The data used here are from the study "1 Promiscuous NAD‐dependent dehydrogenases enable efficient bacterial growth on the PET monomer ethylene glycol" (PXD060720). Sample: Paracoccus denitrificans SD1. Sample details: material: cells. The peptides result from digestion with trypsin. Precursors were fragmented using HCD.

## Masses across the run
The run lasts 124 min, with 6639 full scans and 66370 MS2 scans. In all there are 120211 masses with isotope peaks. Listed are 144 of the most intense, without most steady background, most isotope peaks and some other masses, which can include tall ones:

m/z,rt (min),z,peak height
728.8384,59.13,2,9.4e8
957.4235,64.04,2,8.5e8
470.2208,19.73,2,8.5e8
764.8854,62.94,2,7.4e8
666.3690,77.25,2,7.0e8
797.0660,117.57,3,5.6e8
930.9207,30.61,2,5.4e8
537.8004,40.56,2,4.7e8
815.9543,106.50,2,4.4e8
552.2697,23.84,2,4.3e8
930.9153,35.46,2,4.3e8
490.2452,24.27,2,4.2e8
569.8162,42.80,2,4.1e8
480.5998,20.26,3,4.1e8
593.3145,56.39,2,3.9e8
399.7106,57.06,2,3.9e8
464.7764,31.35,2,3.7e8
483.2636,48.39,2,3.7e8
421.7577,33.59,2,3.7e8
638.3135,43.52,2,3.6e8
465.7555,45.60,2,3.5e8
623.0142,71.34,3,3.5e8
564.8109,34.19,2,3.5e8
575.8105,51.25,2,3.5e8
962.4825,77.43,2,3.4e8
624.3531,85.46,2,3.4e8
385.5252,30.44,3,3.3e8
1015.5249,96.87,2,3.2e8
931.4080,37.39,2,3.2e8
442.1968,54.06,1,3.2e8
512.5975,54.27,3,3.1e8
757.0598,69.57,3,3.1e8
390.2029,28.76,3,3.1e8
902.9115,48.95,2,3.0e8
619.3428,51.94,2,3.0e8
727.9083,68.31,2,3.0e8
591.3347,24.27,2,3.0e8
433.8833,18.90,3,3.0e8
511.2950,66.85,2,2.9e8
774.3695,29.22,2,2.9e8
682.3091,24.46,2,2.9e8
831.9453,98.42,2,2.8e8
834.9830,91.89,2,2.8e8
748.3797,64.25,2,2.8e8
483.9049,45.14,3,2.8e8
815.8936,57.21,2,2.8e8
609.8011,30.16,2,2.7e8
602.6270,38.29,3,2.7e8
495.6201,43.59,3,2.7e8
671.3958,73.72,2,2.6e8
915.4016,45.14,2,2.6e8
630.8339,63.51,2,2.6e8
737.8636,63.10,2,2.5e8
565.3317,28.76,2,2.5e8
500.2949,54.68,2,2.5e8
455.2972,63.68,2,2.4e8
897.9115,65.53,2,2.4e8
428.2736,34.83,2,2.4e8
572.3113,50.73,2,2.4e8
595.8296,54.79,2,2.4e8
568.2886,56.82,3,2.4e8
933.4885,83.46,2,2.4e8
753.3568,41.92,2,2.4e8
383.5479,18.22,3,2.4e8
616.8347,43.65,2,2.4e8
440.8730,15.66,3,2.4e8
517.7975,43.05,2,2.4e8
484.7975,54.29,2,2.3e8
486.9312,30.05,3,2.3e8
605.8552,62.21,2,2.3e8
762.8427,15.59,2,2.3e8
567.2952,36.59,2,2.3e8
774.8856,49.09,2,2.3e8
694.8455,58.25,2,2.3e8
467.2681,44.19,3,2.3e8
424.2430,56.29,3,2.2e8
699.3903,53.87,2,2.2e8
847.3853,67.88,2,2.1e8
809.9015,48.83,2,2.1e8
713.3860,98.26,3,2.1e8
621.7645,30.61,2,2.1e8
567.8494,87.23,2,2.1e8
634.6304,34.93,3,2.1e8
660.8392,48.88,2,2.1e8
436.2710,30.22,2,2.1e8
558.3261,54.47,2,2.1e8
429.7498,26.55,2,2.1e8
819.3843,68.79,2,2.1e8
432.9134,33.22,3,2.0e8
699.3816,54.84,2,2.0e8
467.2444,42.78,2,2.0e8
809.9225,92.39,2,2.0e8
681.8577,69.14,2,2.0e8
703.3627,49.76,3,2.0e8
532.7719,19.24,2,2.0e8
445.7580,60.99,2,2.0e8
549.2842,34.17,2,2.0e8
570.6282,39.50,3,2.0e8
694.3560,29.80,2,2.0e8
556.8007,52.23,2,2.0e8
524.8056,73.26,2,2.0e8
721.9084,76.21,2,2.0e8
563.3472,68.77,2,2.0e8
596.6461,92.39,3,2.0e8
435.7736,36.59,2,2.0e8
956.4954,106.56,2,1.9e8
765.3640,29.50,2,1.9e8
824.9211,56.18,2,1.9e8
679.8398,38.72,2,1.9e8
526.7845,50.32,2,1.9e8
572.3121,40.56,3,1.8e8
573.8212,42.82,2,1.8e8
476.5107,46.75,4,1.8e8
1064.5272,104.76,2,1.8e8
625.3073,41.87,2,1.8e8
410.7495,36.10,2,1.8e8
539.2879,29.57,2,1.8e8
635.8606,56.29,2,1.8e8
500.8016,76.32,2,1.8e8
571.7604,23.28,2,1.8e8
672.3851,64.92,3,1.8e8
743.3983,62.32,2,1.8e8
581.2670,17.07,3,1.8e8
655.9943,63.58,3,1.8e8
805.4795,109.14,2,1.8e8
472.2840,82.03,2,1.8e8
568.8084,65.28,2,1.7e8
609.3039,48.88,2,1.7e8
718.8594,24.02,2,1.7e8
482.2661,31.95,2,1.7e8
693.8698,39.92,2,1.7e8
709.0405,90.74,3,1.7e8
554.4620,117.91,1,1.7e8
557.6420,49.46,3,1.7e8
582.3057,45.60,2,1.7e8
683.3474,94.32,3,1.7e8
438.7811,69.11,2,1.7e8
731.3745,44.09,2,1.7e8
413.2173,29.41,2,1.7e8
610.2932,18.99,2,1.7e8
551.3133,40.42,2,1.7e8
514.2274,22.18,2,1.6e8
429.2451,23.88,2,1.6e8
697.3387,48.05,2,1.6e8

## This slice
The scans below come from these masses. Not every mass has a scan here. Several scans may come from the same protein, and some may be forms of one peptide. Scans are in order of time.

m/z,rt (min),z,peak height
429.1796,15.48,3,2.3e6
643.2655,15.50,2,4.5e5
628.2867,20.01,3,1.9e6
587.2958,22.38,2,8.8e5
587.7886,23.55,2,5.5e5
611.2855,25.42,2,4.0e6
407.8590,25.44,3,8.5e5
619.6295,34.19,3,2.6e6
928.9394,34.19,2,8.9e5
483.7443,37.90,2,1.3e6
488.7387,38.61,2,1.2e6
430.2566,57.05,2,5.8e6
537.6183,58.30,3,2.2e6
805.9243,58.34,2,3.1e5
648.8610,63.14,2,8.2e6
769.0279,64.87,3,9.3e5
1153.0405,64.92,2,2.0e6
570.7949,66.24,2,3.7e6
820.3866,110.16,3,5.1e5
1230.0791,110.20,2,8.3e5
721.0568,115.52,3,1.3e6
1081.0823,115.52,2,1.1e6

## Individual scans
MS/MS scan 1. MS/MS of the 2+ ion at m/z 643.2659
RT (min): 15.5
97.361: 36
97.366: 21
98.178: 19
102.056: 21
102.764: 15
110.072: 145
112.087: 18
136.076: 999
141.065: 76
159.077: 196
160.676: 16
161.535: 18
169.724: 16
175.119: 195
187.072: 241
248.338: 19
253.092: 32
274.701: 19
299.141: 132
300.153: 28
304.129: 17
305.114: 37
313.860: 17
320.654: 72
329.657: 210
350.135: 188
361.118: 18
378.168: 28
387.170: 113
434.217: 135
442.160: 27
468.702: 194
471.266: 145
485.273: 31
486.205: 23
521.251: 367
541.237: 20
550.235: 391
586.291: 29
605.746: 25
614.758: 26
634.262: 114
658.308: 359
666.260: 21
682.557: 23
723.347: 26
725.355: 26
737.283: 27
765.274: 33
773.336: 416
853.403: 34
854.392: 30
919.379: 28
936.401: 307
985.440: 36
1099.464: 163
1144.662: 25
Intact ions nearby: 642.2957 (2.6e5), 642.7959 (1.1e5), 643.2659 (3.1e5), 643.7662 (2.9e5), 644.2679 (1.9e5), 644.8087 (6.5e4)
Best match: GEYYDHSGAMR
Certainty: 99%
Matched peaks:
Imm-E	102.056
Imm-H	110.072
Imm-R-NH3	112.087
Imm-Y	136.076
a2	159.077
y1	175.119
b2	187.072
internal-DH	253.092
y6-H2O²⁺	320.654
y6²⁺	329.657
b3	350.135
y7-H2O²⁺	378.168
y7²⁺	387.170
y4	434.217
internal-YYD	442.160
y8²⁺	468.702
y5	521.251
y9²⁺	550.235
y10-H2O²⁺	605.746
y10²⁺	614.758
prec-H2O²⁺	634.262
y6	658.308
y7	773.336
y8-NH3	919.379
y8	936.401
y9	1099.464

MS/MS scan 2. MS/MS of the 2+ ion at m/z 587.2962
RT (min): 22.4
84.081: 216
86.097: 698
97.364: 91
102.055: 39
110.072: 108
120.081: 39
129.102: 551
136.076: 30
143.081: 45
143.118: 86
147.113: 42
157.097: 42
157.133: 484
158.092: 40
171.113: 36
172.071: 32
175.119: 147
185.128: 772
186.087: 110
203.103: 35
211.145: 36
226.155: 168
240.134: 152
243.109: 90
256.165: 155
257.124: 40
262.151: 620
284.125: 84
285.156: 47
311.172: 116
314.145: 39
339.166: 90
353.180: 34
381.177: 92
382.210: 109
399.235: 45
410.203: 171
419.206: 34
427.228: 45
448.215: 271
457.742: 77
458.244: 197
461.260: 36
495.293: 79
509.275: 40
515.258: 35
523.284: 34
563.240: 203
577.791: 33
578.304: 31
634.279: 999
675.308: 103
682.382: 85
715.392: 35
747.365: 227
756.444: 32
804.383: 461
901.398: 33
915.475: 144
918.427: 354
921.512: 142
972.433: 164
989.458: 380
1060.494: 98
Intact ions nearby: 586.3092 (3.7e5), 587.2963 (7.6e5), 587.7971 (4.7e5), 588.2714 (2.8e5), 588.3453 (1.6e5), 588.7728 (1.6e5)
Best match: LAANGIADADSR
Certainty: 99%
Matched peaks:
Imm-L/I	86.097
internal-AA	143.081
internal-GI-CO	143.118
a2	157.133
y1-NH3	158.092
internal-GI	171.113
internal-NG	172.071
y1	175.119
b2	185.128
internal-AN	186.087
internal-ANG	243.109
b3	256.165
internal-AAN	257.124
y2	262.151
internal-NGI	285.156
internal-AANG	314.145
b4-NH3	353.180
a5	399.235
b5-NH3	410.203
b5	427.228
y4	448.215
b6-NH3	523.284
y5	563.240
y6	634.279
y7	747.365
y8	804.383
y9-NH3	901.398
y9	918.427
y10-NH3	972.433
y10	989.458
y11	1060.494

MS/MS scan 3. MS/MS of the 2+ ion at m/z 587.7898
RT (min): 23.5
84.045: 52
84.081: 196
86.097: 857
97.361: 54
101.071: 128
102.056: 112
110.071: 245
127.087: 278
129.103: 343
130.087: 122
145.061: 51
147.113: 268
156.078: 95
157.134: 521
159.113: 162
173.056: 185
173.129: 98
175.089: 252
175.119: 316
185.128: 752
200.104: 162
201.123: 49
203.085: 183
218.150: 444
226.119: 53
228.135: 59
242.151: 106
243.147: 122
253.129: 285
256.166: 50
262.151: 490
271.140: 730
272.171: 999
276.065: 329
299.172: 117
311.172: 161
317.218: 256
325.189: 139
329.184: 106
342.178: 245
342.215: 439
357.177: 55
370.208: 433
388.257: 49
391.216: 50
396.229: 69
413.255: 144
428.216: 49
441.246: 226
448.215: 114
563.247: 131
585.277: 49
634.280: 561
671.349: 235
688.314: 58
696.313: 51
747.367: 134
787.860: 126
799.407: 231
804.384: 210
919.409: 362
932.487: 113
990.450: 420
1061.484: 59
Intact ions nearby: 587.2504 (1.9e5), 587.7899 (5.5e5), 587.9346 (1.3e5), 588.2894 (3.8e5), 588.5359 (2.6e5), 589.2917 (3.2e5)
Against scan 2, the neutral mass is about 0.99 Da heavier. Shared peaks include that scan's b3, y1, y2, y4, y5, y6, y7 and y8. Shifted by that mass: that scan's b5 to 428.216, y9 to 919.409, y10 to 990.450, y11 to 1061.484.
Best match: LAAN[Deamidated]GIADADSR
Certainty: 99%
Matched peaks:
Imm-L/I	86.097
a2	157.134
y1	175.119
b2	185.128
internal-GIA	242.151
b3	256.166
y2	262.151
internal-AN[Deamidated]GI	357.177
b5	428.216
y4	448.215
y5	563.247
y6	634.280
y7	747.367
y8	804.384
y9	919.409
y10	990.450
y11	1061.484

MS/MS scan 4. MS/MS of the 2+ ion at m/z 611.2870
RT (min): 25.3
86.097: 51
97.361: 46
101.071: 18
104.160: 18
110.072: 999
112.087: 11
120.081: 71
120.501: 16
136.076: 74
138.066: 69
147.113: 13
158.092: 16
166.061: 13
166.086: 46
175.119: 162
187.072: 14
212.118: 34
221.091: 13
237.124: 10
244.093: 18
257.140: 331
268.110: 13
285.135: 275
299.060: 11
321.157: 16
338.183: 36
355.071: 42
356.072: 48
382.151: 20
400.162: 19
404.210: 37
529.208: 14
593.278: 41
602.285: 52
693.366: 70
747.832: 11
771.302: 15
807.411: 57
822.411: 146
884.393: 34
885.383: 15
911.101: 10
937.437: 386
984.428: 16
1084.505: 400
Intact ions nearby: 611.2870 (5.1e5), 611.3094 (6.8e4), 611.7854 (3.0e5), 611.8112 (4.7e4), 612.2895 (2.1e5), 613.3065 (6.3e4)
Best match: HFDENQIYR
Certainty: 99%
Matched peaks:
Imm-L/I	86.097
Imm-Q	101.071
Imm-H	110.072
Imm-R-NH3	112.087
Imm-F	120.081
Imm-Y	136.076
y1-NH3	158.092
y1	175.119
internal-EN	244.093
a2	257.140
b2	285.135
y2-NH3	321.157
y2	338.183
b3-H2O	382.151
b3	400.162
b4	529.208
prec-H2O²⁺	602.285
y5	693.366
b6	771.302
y6	822.411
b7	884.393
y7	937.437
y8	1084.505

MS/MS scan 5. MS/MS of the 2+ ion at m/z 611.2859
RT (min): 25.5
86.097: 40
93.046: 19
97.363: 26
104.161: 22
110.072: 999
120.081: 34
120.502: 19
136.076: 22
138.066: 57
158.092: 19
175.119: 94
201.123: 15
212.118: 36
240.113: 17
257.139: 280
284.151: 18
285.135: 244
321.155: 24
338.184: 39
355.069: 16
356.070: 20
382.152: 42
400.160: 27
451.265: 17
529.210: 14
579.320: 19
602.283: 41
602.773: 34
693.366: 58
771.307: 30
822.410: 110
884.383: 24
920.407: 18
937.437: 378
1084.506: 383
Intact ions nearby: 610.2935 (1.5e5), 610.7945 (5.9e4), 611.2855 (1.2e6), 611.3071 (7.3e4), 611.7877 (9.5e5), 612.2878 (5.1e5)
The same precursor as scan 4 and at about the same time. Recurring here: scan 4's b6, b7, y1, y2, y5, y6, y7 and y8.
Best match: HFDENQIYR
Certainty: 99%
Matched peaks:
Imm-L/I	86.097
Imm-H	110.072
Imm-F	120.081
Imm-Y	136.076
y1-NH3	158.092
y1	175.119
a2	257.139
b2	285.135
y2-NH3	321.155
y2	338.184
b3-H2O	382.152
b3	400.160
y3	451.265
b4	529.210
y4	579.320
prec-H2O²⁺	602.283
prec-NH3²⁺	602.773
y5	693.366
b6	771.307
y6	822.410
b7	884.383
y7-NH3	920.407
y7	937.437
y8	1084.506

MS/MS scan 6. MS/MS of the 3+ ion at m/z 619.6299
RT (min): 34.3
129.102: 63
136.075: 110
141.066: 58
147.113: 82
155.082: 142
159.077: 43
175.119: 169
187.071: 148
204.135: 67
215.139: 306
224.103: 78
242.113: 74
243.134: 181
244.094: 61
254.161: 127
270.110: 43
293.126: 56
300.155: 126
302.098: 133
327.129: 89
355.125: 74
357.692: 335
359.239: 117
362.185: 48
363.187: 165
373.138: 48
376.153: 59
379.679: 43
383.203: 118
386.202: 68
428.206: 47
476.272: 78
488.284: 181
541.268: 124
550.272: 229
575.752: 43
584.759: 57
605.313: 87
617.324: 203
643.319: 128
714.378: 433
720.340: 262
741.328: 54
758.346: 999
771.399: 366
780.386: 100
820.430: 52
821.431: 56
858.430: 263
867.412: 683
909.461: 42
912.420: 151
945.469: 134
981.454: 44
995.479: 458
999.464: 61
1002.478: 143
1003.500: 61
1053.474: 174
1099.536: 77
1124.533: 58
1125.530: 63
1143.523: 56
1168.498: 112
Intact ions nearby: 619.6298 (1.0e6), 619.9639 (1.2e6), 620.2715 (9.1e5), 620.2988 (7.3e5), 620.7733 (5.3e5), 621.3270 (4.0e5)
Best match: RPEPYDPGSSGPEEALR
Certainty: 99%
Matched peaks:
Imm-Y	136.075
internal-PG	155.082
y1	175.119
internal-PGS-H2O	224.103
internal-PGS	242.113
b2	254.161
internal-DPG	270.110
y6²⁺	357.692
y3	359.239
internal-PYD	376.153
b6²⁺	379.679
b3	383.203
y7²⁺	386.202
b7²⁺	428.206
y4	488.284
y11-H2O²⁺	541.268
y11²⁺	550.272
y5	617.324
b5	643.319
y6	714.378
b6	758.346
y7	771.399
y8	858.430
b8	912.420
y9	945.469
y10	1002.478
y11	1099.536

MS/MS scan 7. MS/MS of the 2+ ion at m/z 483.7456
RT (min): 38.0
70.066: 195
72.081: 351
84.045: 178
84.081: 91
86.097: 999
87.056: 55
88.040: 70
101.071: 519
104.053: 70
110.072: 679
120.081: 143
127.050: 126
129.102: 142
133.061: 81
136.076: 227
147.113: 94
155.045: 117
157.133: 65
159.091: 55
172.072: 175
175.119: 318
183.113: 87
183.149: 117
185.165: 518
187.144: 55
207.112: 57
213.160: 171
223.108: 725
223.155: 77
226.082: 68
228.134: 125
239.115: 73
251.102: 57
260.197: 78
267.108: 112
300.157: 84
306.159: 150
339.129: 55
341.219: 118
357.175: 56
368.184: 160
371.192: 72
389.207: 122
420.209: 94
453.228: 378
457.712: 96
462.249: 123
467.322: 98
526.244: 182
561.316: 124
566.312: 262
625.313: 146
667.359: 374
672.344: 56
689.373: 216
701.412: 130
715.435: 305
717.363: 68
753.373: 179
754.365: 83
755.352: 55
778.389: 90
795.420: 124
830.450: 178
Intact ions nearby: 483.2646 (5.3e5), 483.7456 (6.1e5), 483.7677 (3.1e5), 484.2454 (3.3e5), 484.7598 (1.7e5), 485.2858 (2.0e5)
Best match: GNQTLFMR
Certainty: 99%
Matched peaks:
Imm-Q-NH3	84.045
Imm-L/I	86.097
Imm-N	87.056
Imm-Q	101.071
Imm-M	104.053
Imm-F	120.081
b2-NH3	155.045
b2	172.072
y1	175.119
y2	306.159
y6-H2O²⁺	389.207
y3	453.228
y4	566.312
y5	667.359
y6-NH3	778.389
y6	795.420

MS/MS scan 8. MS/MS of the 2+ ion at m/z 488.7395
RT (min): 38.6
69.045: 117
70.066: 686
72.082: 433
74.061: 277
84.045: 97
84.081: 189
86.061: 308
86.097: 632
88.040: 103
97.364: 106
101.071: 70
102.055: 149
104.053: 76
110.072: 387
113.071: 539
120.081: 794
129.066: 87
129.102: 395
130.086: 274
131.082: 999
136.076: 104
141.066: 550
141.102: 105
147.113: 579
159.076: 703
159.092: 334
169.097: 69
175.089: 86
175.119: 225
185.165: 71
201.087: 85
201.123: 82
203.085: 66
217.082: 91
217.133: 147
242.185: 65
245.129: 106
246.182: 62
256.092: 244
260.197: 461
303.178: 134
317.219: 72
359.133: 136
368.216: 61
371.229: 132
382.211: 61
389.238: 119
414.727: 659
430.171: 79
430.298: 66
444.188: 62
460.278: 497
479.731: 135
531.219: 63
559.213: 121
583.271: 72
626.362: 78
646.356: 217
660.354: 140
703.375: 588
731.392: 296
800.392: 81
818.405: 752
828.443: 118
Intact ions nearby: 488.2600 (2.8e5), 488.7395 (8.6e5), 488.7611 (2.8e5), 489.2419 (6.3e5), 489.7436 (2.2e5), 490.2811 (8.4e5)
Best match: GTDGWAELK
Certainty: 99%
Matched peaks:
Imm-T	74.061
Imm-E-H2O	84.045
Imm-K-NH3	84.081
Imm-L/I	86.097
Imm-D	88.040
Imm-E	102.055
y1-H2O	129.102
y1-NH3	130.086
a2	131.082
b2-H2O	141.066
y1	147.113
b2	159.076
Imm-W	159.092
internal-AE	201.087
internal-TD	217.082
y2-H2O	242.185
b3-H2O	256.092
y2	260.197
internal-DGW	359.133
y3-H2O	371.229
y3	389.238
internal-DGWA	430.171
internal-GWAE	444.188
y4	460.278
prec-H2O²⁺	479.731
y5	646.356
y6	703.375
y7-H2O	800.392
y7	818.405
Probable second peptide in the scan: FPADDIAVK (2+, m/z 488.26): b2 245.129, y2 246.182, y3 317.219, y6 660.354, y7 731.392, y8 828.443

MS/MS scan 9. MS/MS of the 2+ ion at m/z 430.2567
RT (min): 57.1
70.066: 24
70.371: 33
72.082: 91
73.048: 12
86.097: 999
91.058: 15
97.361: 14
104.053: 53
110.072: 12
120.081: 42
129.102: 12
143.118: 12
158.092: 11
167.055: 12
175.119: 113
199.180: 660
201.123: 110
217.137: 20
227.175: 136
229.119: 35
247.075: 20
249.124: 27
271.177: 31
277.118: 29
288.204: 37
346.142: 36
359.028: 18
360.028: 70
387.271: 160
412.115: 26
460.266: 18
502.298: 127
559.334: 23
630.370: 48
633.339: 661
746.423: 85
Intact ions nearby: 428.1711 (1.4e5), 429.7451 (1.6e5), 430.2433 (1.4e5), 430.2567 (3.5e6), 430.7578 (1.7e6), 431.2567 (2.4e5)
Best match: LIMDVIR
Certainty: 99%
Matched peaks:
Imm-V	72.082
Imm-L/I	86.097
Imm-M	104.053
y1-NH3	158.092
y1	175.119
a2	199.180
b2	227.175
internal-MD	247.075
y2-NH3	271.177
y2	288.204
internal-MDV	346.142
y3	387.271
y4	502.298
y5	633.339
y6	746.423

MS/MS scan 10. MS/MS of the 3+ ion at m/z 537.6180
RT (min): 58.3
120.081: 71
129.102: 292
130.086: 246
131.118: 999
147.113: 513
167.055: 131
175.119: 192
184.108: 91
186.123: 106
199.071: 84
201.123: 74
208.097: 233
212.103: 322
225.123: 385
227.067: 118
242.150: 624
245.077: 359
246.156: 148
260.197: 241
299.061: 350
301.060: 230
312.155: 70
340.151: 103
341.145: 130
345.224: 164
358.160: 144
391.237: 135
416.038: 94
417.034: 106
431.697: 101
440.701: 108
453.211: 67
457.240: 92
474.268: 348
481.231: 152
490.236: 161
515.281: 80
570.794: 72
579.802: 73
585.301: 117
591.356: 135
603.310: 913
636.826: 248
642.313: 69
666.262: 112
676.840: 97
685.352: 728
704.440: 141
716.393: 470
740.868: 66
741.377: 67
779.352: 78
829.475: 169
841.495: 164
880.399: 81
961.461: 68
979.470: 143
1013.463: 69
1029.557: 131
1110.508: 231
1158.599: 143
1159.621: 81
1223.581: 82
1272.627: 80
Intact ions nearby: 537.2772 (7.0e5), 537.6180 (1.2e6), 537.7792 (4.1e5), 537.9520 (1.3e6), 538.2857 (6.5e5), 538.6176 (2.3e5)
Best match: LQPNEGMHLTVMIK
Certainty: 99%
Matched peaks:
y1-H2O	129.102
y1-NH3	130.086
y1	147.113
b2-NH3	225.123
b2	242.150
y2	260.197
internal-PNE	341.145
y3	391.237
y12³⁺	457.240
y9²⁺	515.281
y10-H2O²⁺	570.794
y10²⁺	579.802
y5	591.356
y11²⁺	636.826
internal-PNEGMH	666.262
y12-NH3²⁺	676.840
y12²⁺	685.352
y6	704.440
y13-NH3²⁺	740.868
y7	841.495
y9	1029.557
y10	1158.599
Probable second peptide in the scan: EDLLEEVAR (2+, m/z 537.28): y1 175.119, b2 245.077, y2 246.156, y3 345.224, b3 358.160, y4 474.268, y5 603.310, y6 716.393, y7 829.475

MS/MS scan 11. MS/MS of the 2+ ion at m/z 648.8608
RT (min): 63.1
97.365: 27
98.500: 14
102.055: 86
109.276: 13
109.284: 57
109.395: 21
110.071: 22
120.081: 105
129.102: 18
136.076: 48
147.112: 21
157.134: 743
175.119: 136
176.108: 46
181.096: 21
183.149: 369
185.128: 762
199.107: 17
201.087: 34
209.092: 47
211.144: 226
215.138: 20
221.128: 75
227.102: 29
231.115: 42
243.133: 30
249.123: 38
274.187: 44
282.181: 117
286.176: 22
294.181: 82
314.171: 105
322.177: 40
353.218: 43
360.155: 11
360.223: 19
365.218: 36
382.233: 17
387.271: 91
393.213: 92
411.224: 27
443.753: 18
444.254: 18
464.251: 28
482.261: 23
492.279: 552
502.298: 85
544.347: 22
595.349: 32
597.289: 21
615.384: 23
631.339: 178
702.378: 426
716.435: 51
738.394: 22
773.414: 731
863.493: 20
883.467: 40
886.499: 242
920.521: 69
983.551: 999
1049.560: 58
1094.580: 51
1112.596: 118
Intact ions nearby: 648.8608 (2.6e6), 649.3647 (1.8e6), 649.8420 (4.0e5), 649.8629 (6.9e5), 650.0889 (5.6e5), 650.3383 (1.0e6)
Best match: ALEPLAAEDIVR
Certainty: 99%
Matched peaks:
Imm-E	102.055
a2	157.134
y1	175.119
internal-PL-CO	183.149
b2	185.128
internal-EP-CO	199.107
internal-AE	201.087
internal-EP-H2O	209.092
internal-PL	211.144
internal-LE-CO	215.138
internal-EP	227.102
internal-LE	243.133
y2	274.187
internal-PLA	282.181
a3	286.176
b3	314.171
internal-PLAA	353.218
y3	387.271
b4-H2O	393.213
b4	411.224
y8²⁺	443.753
y8²⁺ isotope	444.254
internal-PLAAE	482.261
y9²⁺	492.279
y4	502.298
b6	595.349
internal-PLAAED	597.289
y5	631.339
y6	702.378
y7	773.414
y8	886.499
y9	983.551
y10-H2O	1094.580
y10	1112.596
Probable second peptide in the scan: FTEGFTAALAAAK (2+, m/z 649.34): y1 147.112, b2 249.123, y4 360.223, y6 544.347, y7 615.384, y8 716.435, y9 863.493, y10 920.521, y11 1049.560

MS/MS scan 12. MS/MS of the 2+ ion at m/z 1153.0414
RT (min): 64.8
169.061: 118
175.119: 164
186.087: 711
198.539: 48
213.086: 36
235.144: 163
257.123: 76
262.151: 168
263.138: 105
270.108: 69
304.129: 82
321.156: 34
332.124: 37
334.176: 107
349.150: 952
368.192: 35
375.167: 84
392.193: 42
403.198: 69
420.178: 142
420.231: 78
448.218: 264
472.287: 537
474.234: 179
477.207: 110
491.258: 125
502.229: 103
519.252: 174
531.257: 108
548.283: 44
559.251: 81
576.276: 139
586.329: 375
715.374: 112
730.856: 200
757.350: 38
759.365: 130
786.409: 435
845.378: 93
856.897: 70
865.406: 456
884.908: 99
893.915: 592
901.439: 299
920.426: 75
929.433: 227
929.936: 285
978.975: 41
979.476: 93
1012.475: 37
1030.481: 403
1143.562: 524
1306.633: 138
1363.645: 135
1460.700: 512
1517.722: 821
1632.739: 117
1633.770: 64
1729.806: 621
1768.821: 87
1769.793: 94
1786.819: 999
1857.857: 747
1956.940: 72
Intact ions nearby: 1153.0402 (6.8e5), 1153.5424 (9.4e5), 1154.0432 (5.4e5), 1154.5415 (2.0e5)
Best match: GQYVAGPDGPGYLEDAENPLSR
Certainty: 99%
Matched peaks:
b2-NH3	169.061
y1	175.119
b2	186.087
internal-PD	213.086
internal-YV-CO	235.144
y2	262.151
internal-YV	263.138
internal-GPD	270.108
a3	321.156
b3-NH3	332.124
internal-YVA	334.176
b3	349.150
internal-GPGY	375.167
b4	448.218
y4	472.287
a5	491.258
b5-NH3	502.229
b5	519.252
a6	548.283
b6-NH3	559.251
b6	576.276
y5	586.329
y6	715.374
y13²⁺	730.856
y14²⁺	759.365
y7	786.409
b9	845.378
y16-NH3²⁺	856.897
y16²⁺	865.406
y17-H2O²⁺	884.908
y17²⁺	893.915
y8	901.439
y18-H2O²⁺	920.426
y18²⁺	929.433
y18²⁺ isotope	929.936
y19²⁺	978.975
y19²⁺ isotope	979.476
y9-H2O	1012.475
y9	1030.481
y10	1143.562
y11	1306.633
y12	1363.645
y13	1460.700
y14	1517.722
y15	1632.739
y16	1729.806
y17-H2O	1768.821
y17-NH3	1769.793
y17	1786.819
y18	1857.857
y19	1956.940

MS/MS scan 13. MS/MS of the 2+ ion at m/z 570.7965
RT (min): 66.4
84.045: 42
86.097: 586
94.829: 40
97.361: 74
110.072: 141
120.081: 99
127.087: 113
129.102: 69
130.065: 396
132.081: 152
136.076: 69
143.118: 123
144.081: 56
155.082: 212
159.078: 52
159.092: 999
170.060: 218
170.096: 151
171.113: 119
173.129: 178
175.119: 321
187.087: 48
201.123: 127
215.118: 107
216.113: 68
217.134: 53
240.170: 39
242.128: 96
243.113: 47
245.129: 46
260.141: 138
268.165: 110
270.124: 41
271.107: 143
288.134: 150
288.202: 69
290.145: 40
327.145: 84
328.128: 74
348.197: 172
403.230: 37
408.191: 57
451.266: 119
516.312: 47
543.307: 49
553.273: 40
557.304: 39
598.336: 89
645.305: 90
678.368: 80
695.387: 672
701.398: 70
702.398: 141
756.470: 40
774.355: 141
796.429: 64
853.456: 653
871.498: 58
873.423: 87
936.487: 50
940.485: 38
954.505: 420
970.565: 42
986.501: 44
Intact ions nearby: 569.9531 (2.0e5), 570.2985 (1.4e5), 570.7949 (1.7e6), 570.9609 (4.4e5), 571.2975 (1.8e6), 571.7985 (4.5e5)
Best match: WTGTPFYLR
Certainty: 99%
Matched peaks:
Imm-L/I	86.097
Imm-F	120.081
Imm-Y	136.076
internal-TG	159.078
Imm-W	159.092
y1	175.119
internal-PF-CO	217.134
internal-PF	245.129
a2	260.141
b2-H2O	270.124
b2	288.134
y2	288.202
b3-H2O	327.145
y5²⁺	348.197
internal-PFY	408.191
y3	451.266
y4	598.336
y5-NH3	678.368
y5	695.387
y6	796.429
y7	853.456
y8-H2O	936.487
y8	954.505

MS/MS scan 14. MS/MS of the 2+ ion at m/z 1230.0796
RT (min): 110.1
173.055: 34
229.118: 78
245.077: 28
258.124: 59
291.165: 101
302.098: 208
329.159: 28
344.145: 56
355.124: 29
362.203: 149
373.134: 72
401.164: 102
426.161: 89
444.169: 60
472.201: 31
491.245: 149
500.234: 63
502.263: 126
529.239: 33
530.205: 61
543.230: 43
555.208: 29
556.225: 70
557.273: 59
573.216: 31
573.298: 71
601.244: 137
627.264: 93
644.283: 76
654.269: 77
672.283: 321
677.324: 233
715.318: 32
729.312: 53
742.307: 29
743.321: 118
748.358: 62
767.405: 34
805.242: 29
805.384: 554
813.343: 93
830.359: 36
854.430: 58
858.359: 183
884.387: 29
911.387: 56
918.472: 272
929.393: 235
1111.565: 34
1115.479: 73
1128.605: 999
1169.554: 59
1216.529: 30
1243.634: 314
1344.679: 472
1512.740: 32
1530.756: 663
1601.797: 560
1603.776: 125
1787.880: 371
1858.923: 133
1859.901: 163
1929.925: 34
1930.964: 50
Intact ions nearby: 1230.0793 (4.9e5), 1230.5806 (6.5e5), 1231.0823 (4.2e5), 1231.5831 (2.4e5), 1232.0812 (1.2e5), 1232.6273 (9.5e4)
Best match: GDEVEAAWAWTDPIIGAWEAGSK
Certainty: 99%
Matched peaks:
b2	173.055
internal-EV	229.118
internal-DE	245.077
internal-AW	258.124
y3	291.165
b3	302.098
internal-AAW	329.159
internal-DEV	344.145
y4	362.203
b4	401.164
y5	491.245
b5	530.205
b6	601.244
a7	644.283
b7-H2O	654.269
b7	672.283
y6	677.324
y7	748.358
y8	805.384
b8	858.359
b9-H2O	911.387
y9	918.472
b9	929.393
y11-NH3	1111.565
b10	1115.479
y11	1128.605
b11	1216.529
y12	1243.634
y13	1344.679
y14-H2O	1512.740
y14	1530.756
y15	1601.797
y16	1787.880
y17	1858.923
y18	1929.925

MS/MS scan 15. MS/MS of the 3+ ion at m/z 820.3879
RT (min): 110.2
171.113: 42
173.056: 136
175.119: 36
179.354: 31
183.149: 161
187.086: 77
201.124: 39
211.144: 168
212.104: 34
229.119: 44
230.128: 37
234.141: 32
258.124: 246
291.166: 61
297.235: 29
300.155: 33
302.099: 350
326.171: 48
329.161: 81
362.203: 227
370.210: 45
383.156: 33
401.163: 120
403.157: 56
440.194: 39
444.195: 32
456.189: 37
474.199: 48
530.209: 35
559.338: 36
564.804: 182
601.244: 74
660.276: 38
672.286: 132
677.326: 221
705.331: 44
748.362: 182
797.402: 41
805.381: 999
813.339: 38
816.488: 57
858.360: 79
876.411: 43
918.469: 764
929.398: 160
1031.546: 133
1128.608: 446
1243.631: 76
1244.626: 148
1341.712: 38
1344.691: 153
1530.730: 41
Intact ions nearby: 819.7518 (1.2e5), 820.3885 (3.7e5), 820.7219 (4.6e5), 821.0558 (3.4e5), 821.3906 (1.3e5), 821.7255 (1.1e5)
The same neutral mass as scan 14, in a different charge state and at about the same time. Recurring here: that scan's y4, y6, y7, y8, y9, y11, y12 and y13.
Best match: GDEVEAAWAWTDPIIGAWEAGSK
Certainty: 99%
Matched peaks:
internal-IG	171.113
b2	173.056
internal-PI-CO	183.149
internal-EV-CO	201.124
internal-PI	211.144
internal-EV	229.119
internal-AW-CO	230.128
y2	234.141
internal-AW	258.124
y3	291.166
internal-VEA	300.155
b3	302.099
internal-DPI	326.171
internal-AAW	329.161
y4	362.203
b4-H2O	383.156
b4	401.163
internal-AWTD	474.199
b5	530.209
y11²⁺	564.804
b6	601.244
b7	672.286
y6	677.326
y7	748.362
y8	805.381
b8	858.360
y9	918.469
b9	929.398
y10	1031.546
y11	1128.608
y12	1243.631
y13	1344.691

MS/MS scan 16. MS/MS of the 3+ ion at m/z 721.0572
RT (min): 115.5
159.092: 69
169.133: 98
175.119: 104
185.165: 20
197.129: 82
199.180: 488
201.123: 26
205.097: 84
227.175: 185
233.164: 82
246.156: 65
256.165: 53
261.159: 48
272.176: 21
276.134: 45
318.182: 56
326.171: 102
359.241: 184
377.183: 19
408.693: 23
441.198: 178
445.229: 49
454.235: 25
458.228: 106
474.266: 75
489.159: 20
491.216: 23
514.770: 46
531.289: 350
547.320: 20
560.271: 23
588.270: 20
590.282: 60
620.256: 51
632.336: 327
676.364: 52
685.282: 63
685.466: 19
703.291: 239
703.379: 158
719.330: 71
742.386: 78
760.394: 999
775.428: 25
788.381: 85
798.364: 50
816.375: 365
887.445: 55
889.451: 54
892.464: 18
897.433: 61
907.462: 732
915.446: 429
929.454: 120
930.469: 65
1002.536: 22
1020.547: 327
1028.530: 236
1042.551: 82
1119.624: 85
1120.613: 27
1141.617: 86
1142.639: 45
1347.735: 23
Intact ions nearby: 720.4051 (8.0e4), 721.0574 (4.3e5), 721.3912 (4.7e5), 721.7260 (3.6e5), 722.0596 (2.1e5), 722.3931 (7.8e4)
Best match: IIPVEDFDLVIFGATGDLAR
Certainty: 99%
Matched peaks:
internal-PV-CO	169.133
y1	175.119
internal-PV	197.129
a2	199.180
internal-FG	205.097
b2	227.175
internal-IF-CO	233.164
y2	246.156
internal-IF	261.159
internal-FGA	276.134
internal-IFG	318.182
internal-PVE	326.171
y3	359.241
internal-FGAT	377.183
internal-PVED	441.198
y9-H2O²⁺	445.229
y9²⁺	454.235
y4	474.266
internal-VEDF	491.216
y5	531.289
internal-PVEDF	588.270
y6	632.336
internal-PVEDFD	703.291
y7	703.379
y8-H2O	742.386
y8	760.394
y9-H2O	889.451
y9	907.462
b8	929.454
y10-H2O	1002.536
y10	1020.547
b9	1042.551
y11	1119.624
b10	1141.617
y13	1347.735

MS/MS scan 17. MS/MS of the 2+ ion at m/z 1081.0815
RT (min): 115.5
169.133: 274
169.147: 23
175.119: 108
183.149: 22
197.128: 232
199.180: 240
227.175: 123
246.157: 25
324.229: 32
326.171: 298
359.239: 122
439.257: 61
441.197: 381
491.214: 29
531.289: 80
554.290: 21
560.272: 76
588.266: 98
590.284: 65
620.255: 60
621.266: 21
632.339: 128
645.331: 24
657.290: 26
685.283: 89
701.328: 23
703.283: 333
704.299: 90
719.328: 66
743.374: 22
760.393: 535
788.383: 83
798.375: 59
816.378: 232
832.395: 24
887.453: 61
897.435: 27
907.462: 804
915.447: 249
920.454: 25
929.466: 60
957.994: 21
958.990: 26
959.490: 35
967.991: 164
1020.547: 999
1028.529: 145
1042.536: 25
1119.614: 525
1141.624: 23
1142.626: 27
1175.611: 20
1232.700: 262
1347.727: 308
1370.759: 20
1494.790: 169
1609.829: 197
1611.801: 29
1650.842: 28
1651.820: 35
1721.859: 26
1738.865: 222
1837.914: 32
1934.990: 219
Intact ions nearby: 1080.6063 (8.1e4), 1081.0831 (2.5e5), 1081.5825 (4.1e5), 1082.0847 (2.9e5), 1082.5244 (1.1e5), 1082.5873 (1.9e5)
Same neutral mass as scan 16, at another charge and at about the same time. The peaks in common include that scan's y3, y5, y6, y8, y9, y10, y11 and y13.
Best match: IIPVEDFDLVIFGATGDLAR
Certainty: 99%
Matched peaks:
internal-PV-CO	169.133
y1	175.119
internal-PV	197.128
a2	199.180
b2	227.175
y2	246.157
b3	324.229
internal-PVE	326.171
y3	359.239
internal-IPVE	439.257
internal-PVED	441.197
internal-VEDF	491.214
y5	531.289
internal-PVEDF	588.266
y6	632.339
y8-NH3	743.374
y8	760.393
y9	907.462
b8	929.466
y18-H2O²⁺	958.990
y18-NH3²⁺	959.490
y18²⁺	967.991
y10	1020.547
b9	1042.536
y11	1119.614
b10	1141.624
b10 isotope	1142.626
y12	1232.700
y13	1347.727
y14	1494.790
y15	1609.829
y16-NH3	1721.859
y16	1738.865
y17	1837.914
y18	1934.990

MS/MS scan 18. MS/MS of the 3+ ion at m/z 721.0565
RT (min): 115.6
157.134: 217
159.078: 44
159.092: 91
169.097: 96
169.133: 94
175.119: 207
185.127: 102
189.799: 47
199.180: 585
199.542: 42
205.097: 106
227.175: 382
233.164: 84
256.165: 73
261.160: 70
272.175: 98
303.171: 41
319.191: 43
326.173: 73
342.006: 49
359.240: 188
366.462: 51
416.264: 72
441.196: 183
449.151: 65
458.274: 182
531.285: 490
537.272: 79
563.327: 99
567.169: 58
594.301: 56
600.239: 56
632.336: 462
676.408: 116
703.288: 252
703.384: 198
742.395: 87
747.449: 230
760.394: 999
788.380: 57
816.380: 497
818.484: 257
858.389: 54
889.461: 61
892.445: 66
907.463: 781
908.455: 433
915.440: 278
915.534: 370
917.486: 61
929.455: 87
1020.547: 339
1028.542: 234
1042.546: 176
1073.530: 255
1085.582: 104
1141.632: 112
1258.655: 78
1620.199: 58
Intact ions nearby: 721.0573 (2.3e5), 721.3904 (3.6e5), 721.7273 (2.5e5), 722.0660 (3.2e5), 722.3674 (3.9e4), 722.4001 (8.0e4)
Same neutral mass as scan 17, at another charge and at about the same time. Recurring here: that scan's b9, y1, y3, y5, y6, y8, y9 and y10.
Best match: IIPVEDFDLVIFGATGDLAR
Certainty: 99%
Matched peaks:
internal-LA-CO	157.134
internal-TG	159.078
y1	175.119
internal-LA	185.127
a2	199.180
internal-FG	205.097
b2	227.175
internal-IF-CO	233.164
internal-IF	261.160
internal-PVE	326.173
y3	359.240
internal-PVED	441.196
y5	531.285
y6	632.336
internal-PVEDFD	703.288
y8	760.394
y9	907.463
b8	929.455
y10	1020.547
b9	1042.546

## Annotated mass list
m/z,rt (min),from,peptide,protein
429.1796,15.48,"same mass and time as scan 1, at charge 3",GEYYDHSGAMR,zwf
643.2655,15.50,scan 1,GEYYDHSGAMR,zwf
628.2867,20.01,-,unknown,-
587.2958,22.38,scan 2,LAANGIADADSR,zwf
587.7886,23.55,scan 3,LAAN[Deamidated]GIADADSR,zwf
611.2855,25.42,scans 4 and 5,HFDENQIYR,zwf
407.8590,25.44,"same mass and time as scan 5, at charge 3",HFDENQIYR,zwf
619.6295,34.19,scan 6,RPEPYDPGSSGPEEALR,zwf
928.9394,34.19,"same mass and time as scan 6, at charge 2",RPEPYDPGSSGPEEALR,zwf
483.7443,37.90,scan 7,GNQTLFMR,zwf
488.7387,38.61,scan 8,GTDGWAELK,zwf
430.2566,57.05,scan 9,LIMDVIR,zwf
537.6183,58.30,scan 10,LQPNEGMHLTVMIK,zwf
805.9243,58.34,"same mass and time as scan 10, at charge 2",LQPNEGMHLTVMIK,zwf
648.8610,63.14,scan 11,ALEPLAAEDIVR,zwf
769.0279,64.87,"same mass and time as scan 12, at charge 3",GQYVAGPDGPGYLEDAENPLSR,zwf
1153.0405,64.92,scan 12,GQYVAGPDGPGYLEDAENPLSR,zwf
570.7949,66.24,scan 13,WTGTPFYLR,zwf
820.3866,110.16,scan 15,GDEVEAAWAWTDPIIGAWEAGSK,zwf
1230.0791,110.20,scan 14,GDEVEAAWAWTDPIIGAWEAGSK,zwf
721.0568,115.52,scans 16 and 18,IIPVEDFDLVIFGATGDLAR,zwf
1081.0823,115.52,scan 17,IIPVEDFDLVIFGATGDLAR,zwf

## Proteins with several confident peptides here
- Scans 1, 2, 3, 4, 5, 6, 7, 8, 9, 10, 11, 12, 13, 14, 15, 16, 17 and 18: 13 peptides of Glucose-6-phosphate 1-dehydrogenase (zwf, A1B3F0). These scans cover residues 22-41, 113-121, 148-159, 183-191, 240-250, 287-320, 336-344, 383-396 and 432-486 of its 500 residues.